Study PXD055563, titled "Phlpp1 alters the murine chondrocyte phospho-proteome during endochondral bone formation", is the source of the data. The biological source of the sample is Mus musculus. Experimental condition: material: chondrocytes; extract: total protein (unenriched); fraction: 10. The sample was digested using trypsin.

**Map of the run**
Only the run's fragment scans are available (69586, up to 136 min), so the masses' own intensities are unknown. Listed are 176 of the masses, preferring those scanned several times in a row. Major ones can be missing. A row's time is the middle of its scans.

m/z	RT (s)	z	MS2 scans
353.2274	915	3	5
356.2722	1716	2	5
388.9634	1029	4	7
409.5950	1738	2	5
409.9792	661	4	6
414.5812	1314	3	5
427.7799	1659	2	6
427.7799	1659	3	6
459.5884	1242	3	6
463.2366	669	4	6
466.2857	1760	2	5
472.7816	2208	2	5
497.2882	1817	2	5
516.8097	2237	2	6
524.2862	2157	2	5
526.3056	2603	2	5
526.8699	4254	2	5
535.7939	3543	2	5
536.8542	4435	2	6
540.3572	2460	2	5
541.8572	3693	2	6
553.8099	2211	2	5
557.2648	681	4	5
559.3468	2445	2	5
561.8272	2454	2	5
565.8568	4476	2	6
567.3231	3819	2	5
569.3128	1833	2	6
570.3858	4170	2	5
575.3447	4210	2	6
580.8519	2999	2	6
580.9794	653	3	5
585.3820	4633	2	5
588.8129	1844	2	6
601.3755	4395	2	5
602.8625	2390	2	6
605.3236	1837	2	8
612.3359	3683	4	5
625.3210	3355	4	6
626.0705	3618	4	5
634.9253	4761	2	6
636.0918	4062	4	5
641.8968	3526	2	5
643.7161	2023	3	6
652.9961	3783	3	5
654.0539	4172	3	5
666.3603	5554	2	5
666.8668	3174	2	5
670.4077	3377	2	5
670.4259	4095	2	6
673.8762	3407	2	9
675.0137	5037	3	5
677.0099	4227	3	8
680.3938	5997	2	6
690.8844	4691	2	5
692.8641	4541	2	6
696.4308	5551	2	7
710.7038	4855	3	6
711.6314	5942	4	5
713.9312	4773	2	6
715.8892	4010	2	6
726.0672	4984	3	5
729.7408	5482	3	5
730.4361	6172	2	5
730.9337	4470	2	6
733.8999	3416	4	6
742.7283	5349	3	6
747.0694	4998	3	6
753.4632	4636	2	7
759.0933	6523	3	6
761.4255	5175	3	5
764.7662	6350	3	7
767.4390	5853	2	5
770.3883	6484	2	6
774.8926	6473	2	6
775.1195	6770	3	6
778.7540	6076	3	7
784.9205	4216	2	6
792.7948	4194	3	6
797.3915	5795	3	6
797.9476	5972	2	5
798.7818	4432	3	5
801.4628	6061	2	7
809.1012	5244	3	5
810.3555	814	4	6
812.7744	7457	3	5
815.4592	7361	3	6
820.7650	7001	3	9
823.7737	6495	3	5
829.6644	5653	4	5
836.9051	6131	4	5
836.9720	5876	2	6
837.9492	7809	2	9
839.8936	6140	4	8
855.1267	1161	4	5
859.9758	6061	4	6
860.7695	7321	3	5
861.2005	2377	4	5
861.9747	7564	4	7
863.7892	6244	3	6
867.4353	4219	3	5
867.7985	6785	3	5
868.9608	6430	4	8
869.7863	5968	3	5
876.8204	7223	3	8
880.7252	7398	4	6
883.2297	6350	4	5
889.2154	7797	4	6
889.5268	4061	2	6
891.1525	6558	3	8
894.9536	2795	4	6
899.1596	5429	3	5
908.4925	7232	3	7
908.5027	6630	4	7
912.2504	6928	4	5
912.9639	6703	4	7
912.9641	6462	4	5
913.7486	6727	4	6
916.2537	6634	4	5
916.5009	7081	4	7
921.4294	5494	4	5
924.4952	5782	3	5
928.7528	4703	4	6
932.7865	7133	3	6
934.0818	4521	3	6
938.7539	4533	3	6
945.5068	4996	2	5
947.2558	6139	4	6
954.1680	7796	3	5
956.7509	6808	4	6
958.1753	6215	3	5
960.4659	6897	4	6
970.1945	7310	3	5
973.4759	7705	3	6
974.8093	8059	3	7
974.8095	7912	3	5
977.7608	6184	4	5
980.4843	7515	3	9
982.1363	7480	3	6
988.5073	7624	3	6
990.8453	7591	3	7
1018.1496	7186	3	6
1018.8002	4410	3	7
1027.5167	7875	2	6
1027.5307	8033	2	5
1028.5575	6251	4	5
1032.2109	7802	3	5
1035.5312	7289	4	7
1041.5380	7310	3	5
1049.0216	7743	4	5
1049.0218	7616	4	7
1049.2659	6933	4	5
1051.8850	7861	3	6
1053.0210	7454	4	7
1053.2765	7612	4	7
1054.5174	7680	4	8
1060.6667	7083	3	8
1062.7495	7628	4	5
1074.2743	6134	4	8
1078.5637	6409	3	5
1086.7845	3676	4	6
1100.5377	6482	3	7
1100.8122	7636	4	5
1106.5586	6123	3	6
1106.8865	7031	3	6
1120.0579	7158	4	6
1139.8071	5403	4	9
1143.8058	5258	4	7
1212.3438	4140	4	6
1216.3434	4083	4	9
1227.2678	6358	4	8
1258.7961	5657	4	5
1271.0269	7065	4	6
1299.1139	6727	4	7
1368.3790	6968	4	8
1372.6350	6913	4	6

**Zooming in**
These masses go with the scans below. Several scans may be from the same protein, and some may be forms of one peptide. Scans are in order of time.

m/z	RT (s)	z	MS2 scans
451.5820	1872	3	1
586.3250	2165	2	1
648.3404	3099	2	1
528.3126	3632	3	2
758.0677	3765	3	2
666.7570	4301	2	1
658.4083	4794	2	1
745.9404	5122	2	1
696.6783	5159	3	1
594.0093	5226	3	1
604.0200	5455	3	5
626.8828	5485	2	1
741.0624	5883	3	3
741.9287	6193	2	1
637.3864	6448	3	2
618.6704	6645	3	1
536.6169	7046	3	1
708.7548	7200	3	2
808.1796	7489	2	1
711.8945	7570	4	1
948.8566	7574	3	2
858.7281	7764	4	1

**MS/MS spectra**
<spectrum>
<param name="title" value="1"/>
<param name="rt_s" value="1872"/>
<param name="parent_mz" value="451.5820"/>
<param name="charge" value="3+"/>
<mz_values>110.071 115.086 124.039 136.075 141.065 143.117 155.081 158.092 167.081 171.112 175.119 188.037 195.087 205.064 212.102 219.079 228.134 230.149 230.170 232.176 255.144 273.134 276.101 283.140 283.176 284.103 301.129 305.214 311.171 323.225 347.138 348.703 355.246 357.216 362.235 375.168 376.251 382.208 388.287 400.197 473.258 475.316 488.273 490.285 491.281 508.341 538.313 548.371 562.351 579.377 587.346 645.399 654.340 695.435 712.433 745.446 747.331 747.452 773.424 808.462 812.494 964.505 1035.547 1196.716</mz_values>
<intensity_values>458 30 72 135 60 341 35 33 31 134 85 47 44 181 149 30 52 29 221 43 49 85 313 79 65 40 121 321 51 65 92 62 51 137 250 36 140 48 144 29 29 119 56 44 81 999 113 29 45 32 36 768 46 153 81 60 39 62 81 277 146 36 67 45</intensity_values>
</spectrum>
Rank 1: VAGM(+15.99)AVYHGK(+304.21)
Match probability: 0.99
Explained peaks:
- 110.071: imm. H
- 136.075: imm. Y
- 143.117: a2
- 171.112: b2
- 195.087: int(HG)
- 205.064: int(GM(+15.99))
- 219.079: int(M(+15.99)A)
- 228.134: b3
- 273.134: int(YH-CO)
- 276.101: int(AGM(+15.99))
- 301.129: int(YH)
- 305.214: cleaved tag
- 311.171: b4-CH4SO
- 347.138: int(AGM(+15.99)A)
- 375.168: b4
- 382.208: b5-CH4SO
- 400.197: int(VYH)
- 508.341: y2
- 645.399: y3
- 808.462: y4

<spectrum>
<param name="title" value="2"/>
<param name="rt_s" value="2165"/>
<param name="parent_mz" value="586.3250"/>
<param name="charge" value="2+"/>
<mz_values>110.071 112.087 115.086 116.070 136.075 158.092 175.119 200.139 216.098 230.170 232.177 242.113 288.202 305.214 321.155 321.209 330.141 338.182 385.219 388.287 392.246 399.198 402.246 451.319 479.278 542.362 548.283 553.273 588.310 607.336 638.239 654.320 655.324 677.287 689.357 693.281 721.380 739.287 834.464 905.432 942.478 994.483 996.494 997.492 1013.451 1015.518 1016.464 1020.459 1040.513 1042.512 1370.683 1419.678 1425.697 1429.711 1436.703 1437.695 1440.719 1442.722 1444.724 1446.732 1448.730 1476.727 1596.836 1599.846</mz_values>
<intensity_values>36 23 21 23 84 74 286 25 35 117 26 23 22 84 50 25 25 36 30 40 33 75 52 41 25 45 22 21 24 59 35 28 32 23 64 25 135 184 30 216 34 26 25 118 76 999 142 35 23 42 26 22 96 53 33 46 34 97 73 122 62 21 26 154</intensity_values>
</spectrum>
Rank 1: (+304.21)-SSQNLYR
Match probability: 0.99
Explained peaks:
- 112.087: imm. R-NH3
- 136.075: imm. Y
- 158.092: y1-NH3
- 175.119: y1
- 305.214: cleaved tag
- 321.155: y2-NH3
- 338.182: y2
- 392.246: b1
- 479.278: b2
- 548.283: y4-NH3
- 607.336: b3
- 721.380: b4
- 834.464: b5

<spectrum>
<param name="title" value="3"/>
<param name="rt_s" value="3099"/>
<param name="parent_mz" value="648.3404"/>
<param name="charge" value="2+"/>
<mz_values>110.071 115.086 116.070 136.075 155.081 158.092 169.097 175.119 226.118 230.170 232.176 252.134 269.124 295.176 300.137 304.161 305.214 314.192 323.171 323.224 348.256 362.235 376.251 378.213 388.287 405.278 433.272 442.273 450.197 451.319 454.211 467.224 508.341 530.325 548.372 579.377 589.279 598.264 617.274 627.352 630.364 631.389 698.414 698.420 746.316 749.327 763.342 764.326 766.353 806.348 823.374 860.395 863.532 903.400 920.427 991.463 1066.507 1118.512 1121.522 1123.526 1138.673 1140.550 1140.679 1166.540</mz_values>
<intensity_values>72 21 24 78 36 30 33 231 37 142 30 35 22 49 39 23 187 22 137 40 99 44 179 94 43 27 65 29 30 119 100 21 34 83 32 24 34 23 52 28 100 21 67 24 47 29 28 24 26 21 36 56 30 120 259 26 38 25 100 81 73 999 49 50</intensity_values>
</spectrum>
Rank 1: (+304.21)-APGPAMYER
Match probability: 0.99
Explained peaks:
- 136.075: imm. Y
- 158.092: y1-NH3
- 175.119: y1
- 226.118: int(GPA)
- 252.134: int(PGP)
- 300.137: int(PAM)
- 304.161: y2
- 305.214: cleaved tag
- 323.171: int(PGPA)
- 348.256: a1
- 376.251: b1
- 450.197: y3-NH3
- 454.211: int(PGPAM)
- 467.224: y3
- 530.325: b3
- 598.264: y4
- 617.274: int(PGPAMY)
- 698.414: b5
- 749.327: y6-NH3
- 766.353: y6
- 806.348: y7-NH3
- 823.374: y7
- 903.400: y8-NH3
- 920.427: y8

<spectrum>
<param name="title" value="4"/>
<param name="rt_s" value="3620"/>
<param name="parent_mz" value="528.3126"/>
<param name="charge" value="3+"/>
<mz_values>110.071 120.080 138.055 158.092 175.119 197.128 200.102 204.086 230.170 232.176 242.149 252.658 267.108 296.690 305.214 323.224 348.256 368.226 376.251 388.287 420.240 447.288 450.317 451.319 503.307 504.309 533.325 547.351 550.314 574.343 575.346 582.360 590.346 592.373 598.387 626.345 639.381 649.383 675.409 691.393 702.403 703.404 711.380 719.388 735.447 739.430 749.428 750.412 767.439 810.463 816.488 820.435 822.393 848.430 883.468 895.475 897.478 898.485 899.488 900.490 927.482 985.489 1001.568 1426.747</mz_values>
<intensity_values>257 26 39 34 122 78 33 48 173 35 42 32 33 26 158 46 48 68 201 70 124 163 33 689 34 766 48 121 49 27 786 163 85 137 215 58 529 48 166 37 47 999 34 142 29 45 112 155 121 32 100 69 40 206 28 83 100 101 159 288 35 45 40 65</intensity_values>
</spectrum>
Rank 1: (+304.21)-AAGAQIQGMK(+304.21)
Match probability: 0.99
Explained peaks:
- 200.102: int(AQ)
- 242.149: int(QI)
- 305.214: cleaved tag
- 348.256: a1
- 376.251: b1
- 447.288: b2
- 451.319: y1
- 504.309: b3
- 547.351: a4
- 575.346: b4
- 582.360: y2
- 639.381: y3
- 675.409: a5
- 703.404: b5
- 749.428: y4-H2O
- 750.412: y4-NH3
- 767.439: y4
- 816.488: b6
- 1001.568: b8
Probable co-eluting peptide: (+304.21)-DLGEEHFK(+304.21) [z=3] - b2 533.325, b3 590.346, y2 598.387, b4 719.388, y3 735.447, b5 848.430, b6 985.489

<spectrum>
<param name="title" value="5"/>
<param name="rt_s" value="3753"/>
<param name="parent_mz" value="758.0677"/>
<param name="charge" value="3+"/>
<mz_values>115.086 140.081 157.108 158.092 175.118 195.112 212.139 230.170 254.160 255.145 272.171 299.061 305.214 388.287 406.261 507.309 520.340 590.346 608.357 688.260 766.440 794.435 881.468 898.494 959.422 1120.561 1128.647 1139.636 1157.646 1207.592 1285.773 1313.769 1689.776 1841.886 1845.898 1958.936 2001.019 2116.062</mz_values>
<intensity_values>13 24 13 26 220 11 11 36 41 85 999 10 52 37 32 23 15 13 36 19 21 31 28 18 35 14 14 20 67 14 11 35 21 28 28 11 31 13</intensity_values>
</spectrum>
Rank 1: (+304.21)-TTTWSK(+304.21)PTMQDDPR
Match probability: 0.99
Explained peaks:
- 157.108: y1-H2O
- 158.092: y1-NH3
- 175.118: y1
- 254.160: y2-H2O
- 255.145: y2-NH3
- 272.171: y2
- 305.214: cleaved tag
- 406.261: b1
- 507.309: b2
- 520.340: int(SK(+304.21))
- 590.346: b3-H2O
- 608.357: b3
- 688.260: int(PTMQDD)
- 766.440: a4
- 794.435: b4
- 881.468: b5
- 959.422: y8
- 1285.773: a6
- 1313.769: b6
- 2001.019: b12

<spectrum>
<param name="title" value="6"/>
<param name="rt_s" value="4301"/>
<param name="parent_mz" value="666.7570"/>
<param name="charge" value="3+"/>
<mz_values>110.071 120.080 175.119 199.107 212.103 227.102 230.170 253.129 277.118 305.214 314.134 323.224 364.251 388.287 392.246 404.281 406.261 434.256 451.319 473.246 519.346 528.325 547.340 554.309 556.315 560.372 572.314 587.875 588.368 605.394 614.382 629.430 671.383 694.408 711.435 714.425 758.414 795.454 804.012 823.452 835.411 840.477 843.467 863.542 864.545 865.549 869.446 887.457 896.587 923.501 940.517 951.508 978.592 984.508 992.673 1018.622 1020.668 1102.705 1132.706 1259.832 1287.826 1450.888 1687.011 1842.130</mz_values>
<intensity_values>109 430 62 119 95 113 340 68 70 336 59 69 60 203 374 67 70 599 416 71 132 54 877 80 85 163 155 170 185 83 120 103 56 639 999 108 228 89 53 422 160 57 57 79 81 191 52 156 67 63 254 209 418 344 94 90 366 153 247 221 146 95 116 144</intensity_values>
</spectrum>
Rank 1: (+304.21)-SPVK(+304.21)PGIPYK(+304.21)
Match probability: 0.99
Explained peaks:
- 305.214: cleaved tag
- 364.251: a1
- 392.246: b1
- 451.319: y1
- 560.372: a3
- 587.875: b6++
- 588.368: b3
- 614.382: y2
- 629.430: int(PVK(+304.21))
- 694.408: y3-NH3
- 711.435: y3
- 804.012: y9++
- 896.587: int(PVK(+304.21)PGI)
- 978.592: y6
- 992.673: a4
- 1020.668: b4
- 1259.832: a7
- 1287.826: b7

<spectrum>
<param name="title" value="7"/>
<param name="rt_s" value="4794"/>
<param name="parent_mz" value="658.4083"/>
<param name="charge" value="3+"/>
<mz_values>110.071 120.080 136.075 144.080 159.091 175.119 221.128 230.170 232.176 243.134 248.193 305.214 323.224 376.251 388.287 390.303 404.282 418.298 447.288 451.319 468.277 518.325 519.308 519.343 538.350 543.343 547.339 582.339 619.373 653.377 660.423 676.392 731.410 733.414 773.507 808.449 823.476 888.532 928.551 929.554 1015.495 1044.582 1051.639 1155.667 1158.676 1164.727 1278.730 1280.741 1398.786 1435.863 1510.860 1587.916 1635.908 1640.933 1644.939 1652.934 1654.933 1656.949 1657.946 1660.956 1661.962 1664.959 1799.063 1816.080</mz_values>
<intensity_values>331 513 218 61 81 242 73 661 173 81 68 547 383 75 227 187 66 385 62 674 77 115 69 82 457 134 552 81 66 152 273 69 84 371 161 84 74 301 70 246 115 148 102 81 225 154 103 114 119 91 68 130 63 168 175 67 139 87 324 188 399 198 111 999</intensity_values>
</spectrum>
Rank 1: (+304.21)-LEIIDK(+304.21)DSK(+304.21)
Match probability: 0.99
Explained peaks:
- 305.214: cleaved tag
- 390.303: a1
- 418.298: b1
- 451.319: y1
- 519.308: y8+++
- 519.343: a2
- 538.350: y2
- 543.343: y4++
- 547.339: b2
- 653.377: y3
- 660.423: b3
- 773.507: b4
- 888.532: b5
- 1435.863: b7

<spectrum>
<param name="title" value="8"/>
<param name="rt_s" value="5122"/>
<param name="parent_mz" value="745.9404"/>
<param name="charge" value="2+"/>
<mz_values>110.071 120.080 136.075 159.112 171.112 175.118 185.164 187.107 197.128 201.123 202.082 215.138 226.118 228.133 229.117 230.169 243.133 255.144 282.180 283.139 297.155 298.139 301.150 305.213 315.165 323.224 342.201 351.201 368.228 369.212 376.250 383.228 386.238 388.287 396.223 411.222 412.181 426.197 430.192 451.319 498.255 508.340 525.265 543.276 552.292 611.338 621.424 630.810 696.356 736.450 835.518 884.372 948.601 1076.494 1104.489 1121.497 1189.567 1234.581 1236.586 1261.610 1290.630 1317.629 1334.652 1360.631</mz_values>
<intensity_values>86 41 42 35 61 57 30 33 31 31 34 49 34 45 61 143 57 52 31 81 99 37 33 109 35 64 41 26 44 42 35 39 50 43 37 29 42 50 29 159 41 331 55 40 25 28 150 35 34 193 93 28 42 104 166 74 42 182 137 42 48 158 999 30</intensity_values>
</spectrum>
Rank 1: LGGSVELVDIGK(+304.21)
Match probability: 0.99
Explained peaks:
- 171.112: b2
- 202.082: int(GGS)
- 228.133: b3
- 297.155: b4-H2O
- 301.150: int(GGSV)
- 305.213: cleaved tag
- 315.165: b4
- 342.201: int(VEL)
- 396.223: b5-H2O
- 451.319: y1
- 508.340: y2
- 525.265: b6-H2O
- 543.276: b6
- 621.424: y3
- 736.450: y4
- 835.518: y5
- 948.601: y6

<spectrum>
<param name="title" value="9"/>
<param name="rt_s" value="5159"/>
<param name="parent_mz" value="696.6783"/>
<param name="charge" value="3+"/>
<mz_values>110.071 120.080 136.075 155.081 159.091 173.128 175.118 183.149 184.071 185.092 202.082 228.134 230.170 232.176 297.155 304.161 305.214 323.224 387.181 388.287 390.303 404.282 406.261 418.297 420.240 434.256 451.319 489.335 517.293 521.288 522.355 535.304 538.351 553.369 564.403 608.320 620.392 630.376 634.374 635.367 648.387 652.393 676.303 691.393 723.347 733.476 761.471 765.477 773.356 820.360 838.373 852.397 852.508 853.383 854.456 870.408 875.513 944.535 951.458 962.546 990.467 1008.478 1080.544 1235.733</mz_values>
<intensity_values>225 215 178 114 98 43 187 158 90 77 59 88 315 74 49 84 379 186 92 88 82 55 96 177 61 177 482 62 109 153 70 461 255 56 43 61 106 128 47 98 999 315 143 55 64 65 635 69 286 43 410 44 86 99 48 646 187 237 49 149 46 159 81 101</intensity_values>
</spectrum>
Rank 1: (+304.21)-TDSN(+0.98)DLGPLPPGWEER
Match probability: 0.99
Explained peaks:
- 159.091: imm. W
- 175.118: y1
- 304.161: y2
- 305.214: cleaved tag
- 387.181: y6++
- 406.261: b1
- 521.288: b2
- 608.320: b3
- 676.303: y5
- 723.347: b4
- 773.356: y6
- 820.360: b5-H2O
- 838.373: b5
- 852.397: y7-H2O
- 853.383: y7-NH3
- 870.408: y7
- 951.458: b6
- 990.467: b7-H2O
- 1008.478: b7
- 1080.544: y9

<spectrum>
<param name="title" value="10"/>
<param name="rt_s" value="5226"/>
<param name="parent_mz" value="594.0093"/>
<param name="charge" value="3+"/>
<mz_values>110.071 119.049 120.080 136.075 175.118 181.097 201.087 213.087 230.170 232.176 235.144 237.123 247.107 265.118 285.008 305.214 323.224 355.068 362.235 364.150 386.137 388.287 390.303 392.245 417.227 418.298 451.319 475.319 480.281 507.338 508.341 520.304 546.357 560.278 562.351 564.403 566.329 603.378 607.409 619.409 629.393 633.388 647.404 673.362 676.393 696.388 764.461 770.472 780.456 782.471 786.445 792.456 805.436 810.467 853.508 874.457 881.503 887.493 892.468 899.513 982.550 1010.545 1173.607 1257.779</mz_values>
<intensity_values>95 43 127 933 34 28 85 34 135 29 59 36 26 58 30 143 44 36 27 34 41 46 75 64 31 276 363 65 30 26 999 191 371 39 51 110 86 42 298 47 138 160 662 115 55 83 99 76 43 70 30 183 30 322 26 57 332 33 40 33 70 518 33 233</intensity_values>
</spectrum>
Rank 1: (+304.21)-IQTYAEYVGK(+304.21)
Match probability: 0.99
Explained peaks:
- 136.075: imm. Y
- 201.087: int(AE)
- 237.123: int(TY-CO)
- 247.107: int(TY-H2O)
- 265.118: int(TY)
- 305.214: cleaved tag
- 364.150: int(YAE)
- 390.303: a1
- 418.298: b1
- 451.319: y1
- 508.341: y2
- 546.357: b2
- 607.409: y3
- 619.409: a3
- 629.393: b3-H2O
- 647.404: b3
- 770.472: y4
- 782.471: a4
- 792.456: b4-H2O
- 810.467: b4
- 853.508: a5
- 881.503: b5
- 899.513: y5
- 982.550: a6
- 1010.545: b6
- 1173.607: b7
Probable co-eluting peptide: (+304.21)-GLSNESVNLLK(+304.21) [z=3] - b2 475.319, b3 562.351, y2 564.403, b4 676.393, b5 805.436, b6 892.468

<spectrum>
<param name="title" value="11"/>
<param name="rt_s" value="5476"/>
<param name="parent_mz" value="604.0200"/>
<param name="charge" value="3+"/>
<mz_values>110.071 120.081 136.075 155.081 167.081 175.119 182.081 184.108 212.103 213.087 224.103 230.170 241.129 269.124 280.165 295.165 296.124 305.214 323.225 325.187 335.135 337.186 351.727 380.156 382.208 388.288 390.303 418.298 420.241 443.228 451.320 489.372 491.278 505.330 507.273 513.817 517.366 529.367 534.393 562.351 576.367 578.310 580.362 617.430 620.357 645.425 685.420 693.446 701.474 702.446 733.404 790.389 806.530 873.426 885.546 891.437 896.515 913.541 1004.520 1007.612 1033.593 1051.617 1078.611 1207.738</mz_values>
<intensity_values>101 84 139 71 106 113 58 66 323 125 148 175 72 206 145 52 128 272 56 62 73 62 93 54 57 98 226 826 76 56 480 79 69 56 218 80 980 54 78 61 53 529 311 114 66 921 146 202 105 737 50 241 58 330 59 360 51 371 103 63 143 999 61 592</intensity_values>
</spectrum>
Rank 1: (+304.21)-SDAPDTLLLEK(+304.21)
Match probability: 0.99
Explained peaks:
- 305.214: cleaved tag
- 451.320: y1
- 507.273: b2
- 562.351: y2-H2O
- 578.310: b3
- 580.362: y2
- 693.446: y3
- 790.389: b5
- 806.530: y4
- 873.426: b6-H2O
- 891.437: b6
- 1004.520: b7

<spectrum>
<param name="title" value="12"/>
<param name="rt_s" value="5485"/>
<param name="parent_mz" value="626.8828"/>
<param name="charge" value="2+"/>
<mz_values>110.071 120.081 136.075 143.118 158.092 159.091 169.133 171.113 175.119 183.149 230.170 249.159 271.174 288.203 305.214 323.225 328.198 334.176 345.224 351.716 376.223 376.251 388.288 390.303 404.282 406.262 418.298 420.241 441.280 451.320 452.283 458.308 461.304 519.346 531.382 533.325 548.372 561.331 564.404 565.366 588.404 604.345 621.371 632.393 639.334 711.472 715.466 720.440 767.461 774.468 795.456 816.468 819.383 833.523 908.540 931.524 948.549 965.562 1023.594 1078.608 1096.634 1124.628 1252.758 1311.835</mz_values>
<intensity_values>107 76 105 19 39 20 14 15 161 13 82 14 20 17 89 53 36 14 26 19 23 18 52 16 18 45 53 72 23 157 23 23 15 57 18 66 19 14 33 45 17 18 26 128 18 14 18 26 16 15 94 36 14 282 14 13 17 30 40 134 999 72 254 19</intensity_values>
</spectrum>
Rank 1: (+304.21)-DIVYIGLR
Match probability: 0.99
Explained peaks:
- 136.075: imm. Y
- 158.092: y1-NH3
- 175.119: y1
- 271.174: y2-NH3
- 288.203: y2
- 305.214: cleaved tag
- 328.198: y3-NH3
- 334.176: int(YIG)
- 345.224: y3
- 376.223: int(IVY)
- 420.241: b1
- 441.280: y4-NH3
- 458.308: y4
- 533.325: b2
- 604.345: y5-NH3
- 621.371: y5
- 632.393: b3
- 720.440: y6
- 767.461: a4
- 795.456: b4
- 833.523: y7
- 908.540: b5
- 965.562: b6
- 1252.758: prec

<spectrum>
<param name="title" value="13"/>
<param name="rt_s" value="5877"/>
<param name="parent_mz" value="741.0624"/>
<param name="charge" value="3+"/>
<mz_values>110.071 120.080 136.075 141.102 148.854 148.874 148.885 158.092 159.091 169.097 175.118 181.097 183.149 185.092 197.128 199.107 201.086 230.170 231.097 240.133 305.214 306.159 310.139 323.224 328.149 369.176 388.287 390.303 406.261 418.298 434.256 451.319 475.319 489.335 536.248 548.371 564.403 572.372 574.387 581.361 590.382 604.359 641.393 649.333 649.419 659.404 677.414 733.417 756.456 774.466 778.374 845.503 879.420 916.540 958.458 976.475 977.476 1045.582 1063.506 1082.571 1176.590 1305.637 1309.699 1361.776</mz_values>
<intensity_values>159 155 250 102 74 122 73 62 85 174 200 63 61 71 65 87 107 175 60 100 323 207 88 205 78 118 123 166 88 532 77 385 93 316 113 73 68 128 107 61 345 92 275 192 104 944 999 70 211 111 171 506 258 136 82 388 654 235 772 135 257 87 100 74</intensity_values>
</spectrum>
Rank 1: (+304.21)-IATSPAAELSPTELTEMR
Match probability: 0.99
Explained peaks:
- 141.102: int(PA-CO)
- 158.092: y1-NH3
- 169.097: int(PA)
- 175.118: y1
- 181.097: int(PT-H2O)
- 185.092: int(SP)
- 199.107: int(PT)
- 201.086: int(AE)
- 231.097: int(TE)
- 240.133: int(PAA)
- 305.214: cleaved tag
- 306.159: y2
- 310.139: int(PTE-H2O)
- 328.149: int(PTE)
- 369.176: int(PAAE)
- 390.303: a1
- 418.298: b1
- 489.335: b2
- 536.248: y4
- 572.372: b3-H2O
- 590.382: b3
- 649.333: y5
- 649.419: a4
- 659.404: b4-H2O
- 677.414: b4
- 756.456: b5-H2O
- 774.466: b5
- 778.374: y6
- 845.503: b6
- 879.420: y7
- 916.540: b7
- 958.458: y8-H2O
- 976.475: y8
- 1045.582: b8
- 1063.506: y9
- 1176.590: y10
- 1305.637: y11

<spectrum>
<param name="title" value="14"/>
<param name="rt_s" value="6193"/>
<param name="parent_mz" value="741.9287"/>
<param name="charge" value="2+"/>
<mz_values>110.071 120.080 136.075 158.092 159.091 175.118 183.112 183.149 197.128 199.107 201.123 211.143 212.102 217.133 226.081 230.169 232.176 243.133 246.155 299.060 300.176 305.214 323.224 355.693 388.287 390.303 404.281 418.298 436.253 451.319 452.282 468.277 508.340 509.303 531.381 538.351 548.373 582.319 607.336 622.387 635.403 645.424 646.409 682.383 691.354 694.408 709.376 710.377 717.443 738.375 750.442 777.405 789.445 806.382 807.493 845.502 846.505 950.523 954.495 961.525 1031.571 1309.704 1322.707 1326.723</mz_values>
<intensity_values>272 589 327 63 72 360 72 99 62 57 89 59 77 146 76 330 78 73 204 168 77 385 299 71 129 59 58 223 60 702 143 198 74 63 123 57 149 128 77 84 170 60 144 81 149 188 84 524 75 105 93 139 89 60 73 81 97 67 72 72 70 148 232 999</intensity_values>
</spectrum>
Rank 1: (+304.21)-FLEITISEAR
Match probability: 0.99
Explained peaks:
- 120.080: imm. F
- 158.092: y1-NH3
- 175.118: y1
- 246.155: y2
- 305.214: cleaved tag
- 452.282: b1
- 694.408: b3
- 789.445: y7
- 807.493: b4
- 1031.571: y9

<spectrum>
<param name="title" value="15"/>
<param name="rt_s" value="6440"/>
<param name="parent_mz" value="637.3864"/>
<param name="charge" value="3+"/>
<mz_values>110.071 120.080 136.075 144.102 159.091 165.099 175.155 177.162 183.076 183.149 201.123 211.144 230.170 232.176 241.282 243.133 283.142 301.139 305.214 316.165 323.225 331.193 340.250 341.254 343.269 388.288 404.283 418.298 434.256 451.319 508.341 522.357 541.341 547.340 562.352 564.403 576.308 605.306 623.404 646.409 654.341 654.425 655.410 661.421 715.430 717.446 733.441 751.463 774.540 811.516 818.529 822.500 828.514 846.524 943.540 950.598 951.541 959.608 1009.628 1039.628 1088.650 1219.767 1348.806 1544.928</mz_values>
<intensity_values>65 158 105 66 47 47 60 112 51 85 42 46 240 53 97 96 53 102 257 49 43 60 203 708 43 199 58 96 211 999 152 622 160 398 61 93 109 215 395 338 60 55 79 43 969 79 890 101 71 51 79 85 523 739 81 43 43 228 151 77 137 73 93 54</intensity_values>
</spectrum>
Rank 1: (+304.21)-EIVSLIEAQTAK(+304.21)
Match probability: 0.99
Explained peaks:
- 201.123: int(SL)
- 243.133: int(IE)
- 305.214: cleaved tag
- 434.256: b1
- 451.319: y1
- 522.357: y2
- 547.340: b2
- 623.404: y3
- 646.409: b3
- 715.430: b4-H2O
- 733.441: b4
- 751.463: y4
- 818.529: a5
- 822.500: y5
- 828.514: b5-H2O
- 846.524: b5
- 951.541: y6
- 959.608: b6
- 1088.650: b7

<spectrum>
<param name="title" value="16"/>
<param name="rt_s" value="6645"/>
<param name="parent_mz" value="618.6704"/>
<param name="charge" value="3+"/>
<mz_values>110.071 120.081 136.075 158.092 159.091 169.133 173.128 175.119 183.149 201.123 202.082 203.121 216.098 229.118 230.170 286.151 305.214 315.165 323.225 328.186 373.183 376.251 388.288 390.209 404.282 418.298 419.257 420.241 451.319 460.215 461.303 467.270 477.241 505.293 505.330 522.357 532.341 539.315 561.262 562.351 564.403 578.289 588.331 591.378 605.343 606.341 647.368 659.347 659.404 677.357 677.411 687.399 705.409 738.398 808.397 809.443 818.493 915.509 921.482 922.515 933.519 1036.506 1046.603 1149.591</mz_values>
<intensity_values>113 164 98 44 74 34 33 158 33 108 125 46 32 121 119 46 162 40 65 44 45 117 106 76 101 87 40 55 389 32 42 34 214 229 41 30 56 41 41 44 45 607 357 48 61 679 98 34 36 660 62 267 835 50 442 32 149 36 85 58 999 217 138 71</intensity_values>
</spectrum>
Rank 1: (+304.21)-AETVLDLMVTSSQR
Match probability: 0.99
Explained peaks:
- 158.092: y1-NH3
- 173.128: int(TV-CO)
- 175.119: y1
- 201.123: int(TV)
- 216.098: int(SQ)
- 229.118: int(LD)
- 286.151: y2-NH3
- 305.214: cleaved tag
- 328.186: int(VLD)
- 373.183: y3-NH3
- 376.251: b1
- 390.209: y3
- 460.215: y4-NH3
- 477.241: y4
- 505.293: b2
- 561.262: y5-NH3
- 578.289: y5
- 588.331: b3-H2O
- 606.341: b3
- 659.347: y6-H2O
- 677.357: y6
- 677.411: a4
- 687.399: b4-H2O
- 705.409: b4
- 808.397: y7
- 818.493: b5
- 915.509: b6-H2O
- 921.482: y8
- 933.519: b6
- 1036.506: y9
- 1046.603: b7
- 1149.591: y10

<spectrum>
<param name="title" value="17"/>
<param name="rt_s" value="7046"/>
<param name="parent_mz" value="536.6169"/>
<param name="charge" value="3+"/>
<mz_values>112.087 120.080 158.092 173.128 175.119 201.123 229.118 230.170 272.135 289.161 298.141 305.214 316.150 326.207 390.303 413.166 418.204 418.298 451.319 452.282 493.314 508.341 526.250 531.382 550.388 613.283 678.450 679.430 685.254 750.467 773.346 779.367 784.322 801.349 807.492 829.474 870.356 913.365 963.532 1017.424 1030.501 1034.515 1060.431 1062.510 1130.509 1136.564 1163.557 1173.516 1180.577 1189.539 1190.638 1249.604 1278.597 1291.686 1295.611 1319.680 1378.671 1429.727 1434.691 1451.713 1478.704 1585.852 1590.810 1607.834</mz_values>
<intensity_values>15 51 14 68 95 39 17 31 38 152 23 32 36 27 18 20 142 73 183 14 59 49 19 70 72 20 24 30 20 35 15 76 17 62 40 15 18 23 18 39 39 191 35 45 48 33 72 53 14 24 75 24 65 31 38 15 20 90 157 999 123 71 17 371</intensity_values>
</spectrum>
Rank 1: (+304.21)-ILFEVFDENR plus a sodium ion in place of a proton (+21.982 Da), site not determined
Match probability: 0.85
Competing matches: anything else (prob. 0.15)
Explained peaks:
- 112.087: imm. R-NH3
- 120.080: imm. F
- 158.092: y1-NH3
- 175.119: y1
- 272.135: y2-NH3
- 289.161: y2
- 305.214: cleaved tag
- 390.303: a1
- 418.204: y3
- 418.298: b1
- 531.382: b2
- 678.450: b3
- 779.367: y6
- 829.474: b4
- 913.365: y7-NH3
- 1060.431: y8-NH3
- 1173.516: y9-NH3
- 1190.638: b7
- 1291.686: a8
- 1319.680: b8
- 1607.834: prec

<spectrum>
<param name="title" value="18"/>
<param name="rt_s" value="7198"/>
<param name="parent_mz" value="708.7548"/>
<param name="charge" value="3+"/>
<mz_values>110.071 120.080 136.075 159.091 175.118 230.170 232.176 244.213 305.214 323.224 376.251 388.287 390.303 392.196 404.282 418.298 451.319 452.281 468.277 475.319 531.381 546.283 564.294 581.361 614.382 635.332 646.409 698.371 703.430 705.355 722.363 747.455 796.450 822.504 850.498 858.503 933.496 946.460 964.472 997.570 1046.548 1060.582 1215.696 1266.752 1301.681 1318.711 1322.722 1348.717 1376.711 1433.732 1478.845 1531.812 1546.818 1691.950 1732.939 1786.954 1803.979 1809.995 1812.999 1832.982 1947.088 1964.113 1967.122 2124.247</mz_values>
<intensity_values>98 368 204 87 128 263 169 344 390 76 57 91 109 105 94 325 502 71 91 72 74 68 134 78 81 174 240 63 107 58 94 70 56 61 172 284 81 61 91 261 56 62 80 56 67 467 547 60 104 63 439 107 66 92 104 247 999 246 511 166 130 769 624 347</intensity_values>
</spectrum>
Rank 1: (+304.21)-LLDGFFIRPFYK(+304.21)
Match probability: 0.99
Explained peaks:
- 120.080: imm. F
- 136.075: imm. Y
- 305.214: cleaved tag
- 390.303: a1
- 418.298: b1
- 451.319: y1
- 531.381: b2
- 564.294: int(RPFY)
- 614.382: y2
- 646.409: b3
- 703.430: b4
- 822.504: a5
- 850.498: b5
- 858.503: y4
- 997.570: b6
- 1266.752: b8
- 1478.845: y9
- 2124.247: prec

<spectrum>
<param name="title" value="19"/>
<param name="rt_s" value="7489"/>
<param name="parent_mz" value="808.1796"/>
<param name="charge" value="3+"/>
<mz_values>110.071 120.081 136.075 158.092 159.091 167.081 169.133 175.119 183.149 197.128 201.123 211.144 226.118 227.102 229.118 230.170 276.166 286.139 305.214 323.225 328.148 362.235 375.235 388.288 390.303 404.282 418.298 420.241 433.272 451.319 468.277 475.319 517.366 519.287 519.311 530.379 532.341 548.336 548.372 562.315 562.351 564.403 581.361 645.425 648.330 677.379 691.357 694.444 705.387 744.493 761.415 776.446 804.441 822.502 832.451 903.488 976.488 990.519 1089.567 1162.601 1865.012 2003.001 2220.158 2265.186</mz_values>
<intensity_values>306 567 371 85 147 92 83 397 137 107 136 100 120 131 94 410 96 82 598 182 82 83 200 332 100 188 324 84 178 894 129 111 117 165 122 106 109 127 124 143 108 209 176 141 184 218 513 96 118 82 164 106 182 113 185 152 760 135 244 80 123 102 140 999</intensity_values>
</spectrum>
Rank 1: unassigned

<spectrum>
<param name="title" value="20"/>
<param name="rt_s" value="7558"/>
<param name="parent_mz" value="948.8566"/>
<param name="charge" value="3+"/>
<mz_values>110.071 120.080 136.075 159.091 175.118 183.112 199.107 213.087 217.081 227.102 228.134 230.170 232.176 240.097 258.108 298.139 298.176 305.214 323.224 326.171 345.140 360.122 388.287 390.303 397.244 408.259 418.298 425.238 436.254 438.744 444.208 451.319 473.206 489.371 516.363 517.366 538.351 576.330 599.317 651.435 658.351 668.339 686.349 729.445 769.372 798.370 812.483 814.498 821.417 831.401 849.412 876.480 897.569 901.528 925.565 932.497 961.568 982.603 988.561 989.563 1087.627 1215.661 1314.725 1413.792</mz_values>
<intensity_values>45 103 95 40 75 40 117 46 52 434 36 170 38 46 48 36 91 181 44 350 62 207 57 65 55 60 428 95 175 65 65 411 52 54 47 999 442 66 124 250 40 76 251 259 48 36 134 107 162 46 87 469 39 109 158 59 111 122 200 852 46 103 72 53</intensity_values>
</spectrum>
Rank 1: (+304.21)-LVPDM(+15.99)IPEVVSEQVSSYLSK(+304.21)
Match probability: 0.99
Explained peaks:
- 136.075: imm. Y
- 199.107: int(PE-CO)
- 213.087: int(PD)
- 217.081: int(SE)
- 227.102: int(PE)
- 228.134: int(QV)
- 240.097: int(EQ-H2O)
- 258.108: int(EQ)
- 305.214: cleaved tag
- 326.171: int(PEV)
- 345.140: int(SEQ)
- 360.122: int(PDM(+15.99))
- 390.303: a1
- 418.298: b1
- 425.238: int(PEVV)
- 444.208: int(VSEQ)
- 451.319: y1
- 473.206: int(PDM(+15.99)I)
- 489.371: a2
- 517.366: b2
- 538.351: y2
- 651.435: y3
- 729.445: b4
- 812.483: b5-CH4SO
- 814.498: y4
- 876.480: b5
- 901.528: y5
- 925.565: b6-CH4SO
- 961.568: a6
- 988.561: y6
- 989.563: b6
- 1087.627: y7
- 1215.661: b8
- 1314.725: b9
- 1413.792: b10

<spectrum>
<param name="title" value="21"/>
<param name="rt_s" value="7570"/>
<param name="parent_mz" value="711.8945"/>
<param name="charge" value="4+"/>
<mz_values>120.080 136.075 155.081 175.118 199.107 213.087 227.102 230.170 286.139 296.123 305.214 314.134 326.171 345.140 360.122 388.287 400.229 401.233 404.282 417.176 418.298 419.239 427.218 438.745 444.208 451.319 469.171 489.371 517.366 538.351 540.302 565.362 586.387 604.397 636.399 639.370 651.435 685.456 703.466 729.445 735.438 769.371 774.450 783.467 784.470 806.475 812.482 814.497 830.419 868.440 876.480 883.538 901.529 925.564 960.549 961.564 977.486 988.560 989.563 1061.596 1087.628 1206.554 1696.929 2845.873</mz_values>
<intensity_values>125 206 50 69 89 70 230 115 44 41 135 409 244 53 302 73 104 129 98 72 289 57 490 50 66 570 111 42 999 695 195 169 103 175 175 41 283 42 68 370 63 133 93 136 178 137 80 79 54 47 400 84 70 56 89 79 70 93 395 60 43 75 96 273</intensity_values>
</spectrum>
Same neutral mass as scan 20, in a different charge state and at about the same time. The peaks in common include that scan's b6, y1, y2, y3, y4, y5, y6 and y7.
Rank 1: (+304.21)-LVPDM(+15.99)IPEVVSEQVSSYLSK(+304.21)
Match probability: 0.99
Explained peaks:
- 136.075: imm. Y
- 199.107: int(PE-CO)
- 213.087: int(PD)
- 227.102: int(PE)
- 305.214: cleaved tag
- 326.171: int(PEV)
- 345.140: int(SEQ)
- 360.122: int(PDM(+15.99))
- 418.298: b1
- 444.208: int(VSEQ)
- 451.319: y1
- 489.371: a2
- 517.366: b2
- 538.351: y2
- 651.435: y3
- 729.445: b4
- 812.482: b5-CH4SO
- 814.497: y4
- 876.480: b5
- 901.529: y5
- 925.564: b6-CH4SO
- 961.564: a6
- 988.560: y6
- 989.563: b6
- 1087.628: y7

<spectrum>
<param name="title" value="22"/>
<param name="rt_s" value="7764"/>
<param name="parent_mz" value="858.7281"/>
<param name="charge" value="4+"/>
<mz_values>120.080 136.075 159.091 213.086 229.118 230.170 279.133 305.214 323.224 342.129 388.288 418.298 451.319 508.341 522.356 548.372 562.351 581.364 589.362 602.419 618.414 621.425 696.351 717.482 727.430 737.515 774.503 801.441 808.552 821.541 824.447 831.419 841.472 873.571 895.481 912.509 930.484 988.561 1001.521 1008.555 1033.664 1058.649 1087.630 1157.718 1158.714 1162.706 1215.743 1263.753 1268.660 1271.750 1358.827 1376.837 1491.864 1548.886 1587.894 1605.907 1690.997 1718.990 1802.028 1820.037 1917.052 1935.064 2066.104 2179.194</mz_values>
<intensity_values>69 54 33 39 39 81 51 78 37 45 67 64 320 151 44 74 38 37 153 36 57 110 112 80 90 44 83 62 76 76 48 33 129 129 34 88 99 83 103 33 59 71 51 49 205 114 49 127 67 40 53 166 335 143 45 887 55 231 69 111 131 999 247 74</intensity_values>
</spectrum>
Rank 1: (+304.21)-K(+304.21)APQETLN(+0.98)GGITDMLVELANFEK(+304.21)
Match probability: 0.99
Explained peaks:
- 120.080: imm. F
- 229.118: int(LN(+0.98))
- 305.214: cleaved tag
- 451.319: y1
- 562.351: y2-H2O
- 727.430: y3
- 737.515: b1
- 808.552: b2
- 824.447: y4-NH3
- 841.472: y4
- 895.481: y5-NH3
- 912.509: y5
- 1033.664: b4
- 1162.706: b5
- 1263.753: b6
- 1358.827: b7-H2O
- 1376.837: b7
- 1491.864: b8
- 1548.886: b9
- 1587.894: b10-H2O
- 1605.907: b10
- 1690.997: a11
- 1718.990: b11
- 1802.028: b12-H2O
- 1820.037: b12
- 1917.052: b13-H2O
- 1935.064: b13
- 2066.104: b14
- 2179.194: b15

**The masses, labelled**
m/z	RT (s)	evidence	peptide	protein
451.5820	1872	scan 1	VAGM(+15.99)AVYHGK(+304.21)	Nedd4
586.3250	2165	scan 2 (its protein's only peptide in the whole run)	(+304.21)-SSQNLYR	Rabl3 (rests on one peptide)
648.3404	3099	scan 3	(+304.21)-APGPAMYER	Msantd2
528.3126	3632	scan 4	(+304.21)-AAGAQIQGMK(+304.21)	Nnt
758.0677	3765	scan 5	(+304.21)-TTTWSK(+304.21)PTMQDDPR	Nedd4
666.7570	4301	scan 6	(+304.21)-SPVK(+304.21)PGIPYK(+304.21)	Nnt
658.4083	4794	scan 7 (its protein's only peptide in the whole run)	(+304.21)-LEIIDK(+304.21)DSK(+304.21)	Clpb (rests on one peptide)
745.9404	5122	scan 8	LGGSVELVDIGK(+304.21)	Cndp2
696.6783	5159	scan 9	(+304.21)-TDSN(+0.98)DLGPLPPGWEER	Nedd4
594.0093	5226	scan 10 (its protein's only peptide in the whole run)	(+304.21)-IQTYAEYVGK(+304.21)	Parn (rests on one peptide)
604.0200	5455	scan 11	(+304.21)-SDAPDTLLLEK(+304.21)	Rabggtb
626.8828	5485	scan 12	(+304.21)-DIVYIGLR	Arg1
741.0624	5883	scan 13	(+304.21)-IATSPAAELSPTELTEMR	Mrpl39
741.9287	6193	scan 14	(+304.21)-FLEITISEAR	Msantd2
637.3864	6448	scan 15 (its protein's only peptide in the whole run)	(+304.21)-EIVSLIEAQTAK(+304.21)	Pcf11 (rests on one peptide)
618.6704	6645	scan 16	(+304.21)-AETVLDLMVTSSQR	Asb6
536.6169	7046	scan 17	(+304.21)-ILFEVFDENR with a sodium ion in place of a proton (+21.982 Da); the site is not settled	Nedd4 (or a close relative)
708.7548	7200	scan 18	(+304.21)-LLDGFFIRPFYK(+304.21)	Nedd4 (or a close relative)
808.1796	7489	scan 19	unknown	-
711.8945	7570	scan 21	(+304.21)-LVPDM(+15.99)IPEVVSEQVSSYLSK(+304.21)	Cndp2
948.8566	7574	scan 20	(+304.21)-LVPDM(+15.99)IPEVVSEQVSSYLSK(+304.21)	Cndp2
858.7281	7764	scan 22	(+304.21)-K(+304.21)APQETLN(+0.98)GGITDMLVELANFEK(+304.21)	Polb

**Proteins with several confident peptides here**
- Scans 1, 5, 9, 17 and 18: 5 peptides of E3 ubiquitin-protein ligase NEDD4 (Nedd4, P46935). These scans cover residues 146-155, 430-443, 454-469 and 628-649 of its 887 residues. 2 of the peptides could also come from a close relative.
- Scans 3 and 14: 2 peptides of Myb/SANT-like DNA-binding domain-containing protein 2 (Msantd2, Q6NZR2). These scans cover residues 140-148 and 375-384 of its 559 residues.
- Scans 4 and 6: 2 peptides of NAD(P) transhydrogenase, mitochondrial (Nnt, Q61941). These scans cover residues 46-55 and 108-117 of its 1086 residues.
- Scans 8, 20 and 21: 2 peptides of Cytosolic non-specific dipeptidase (Cndp2, Q9D1A2). These scans cover residues 55-66 and 344-363 of its 475 residues.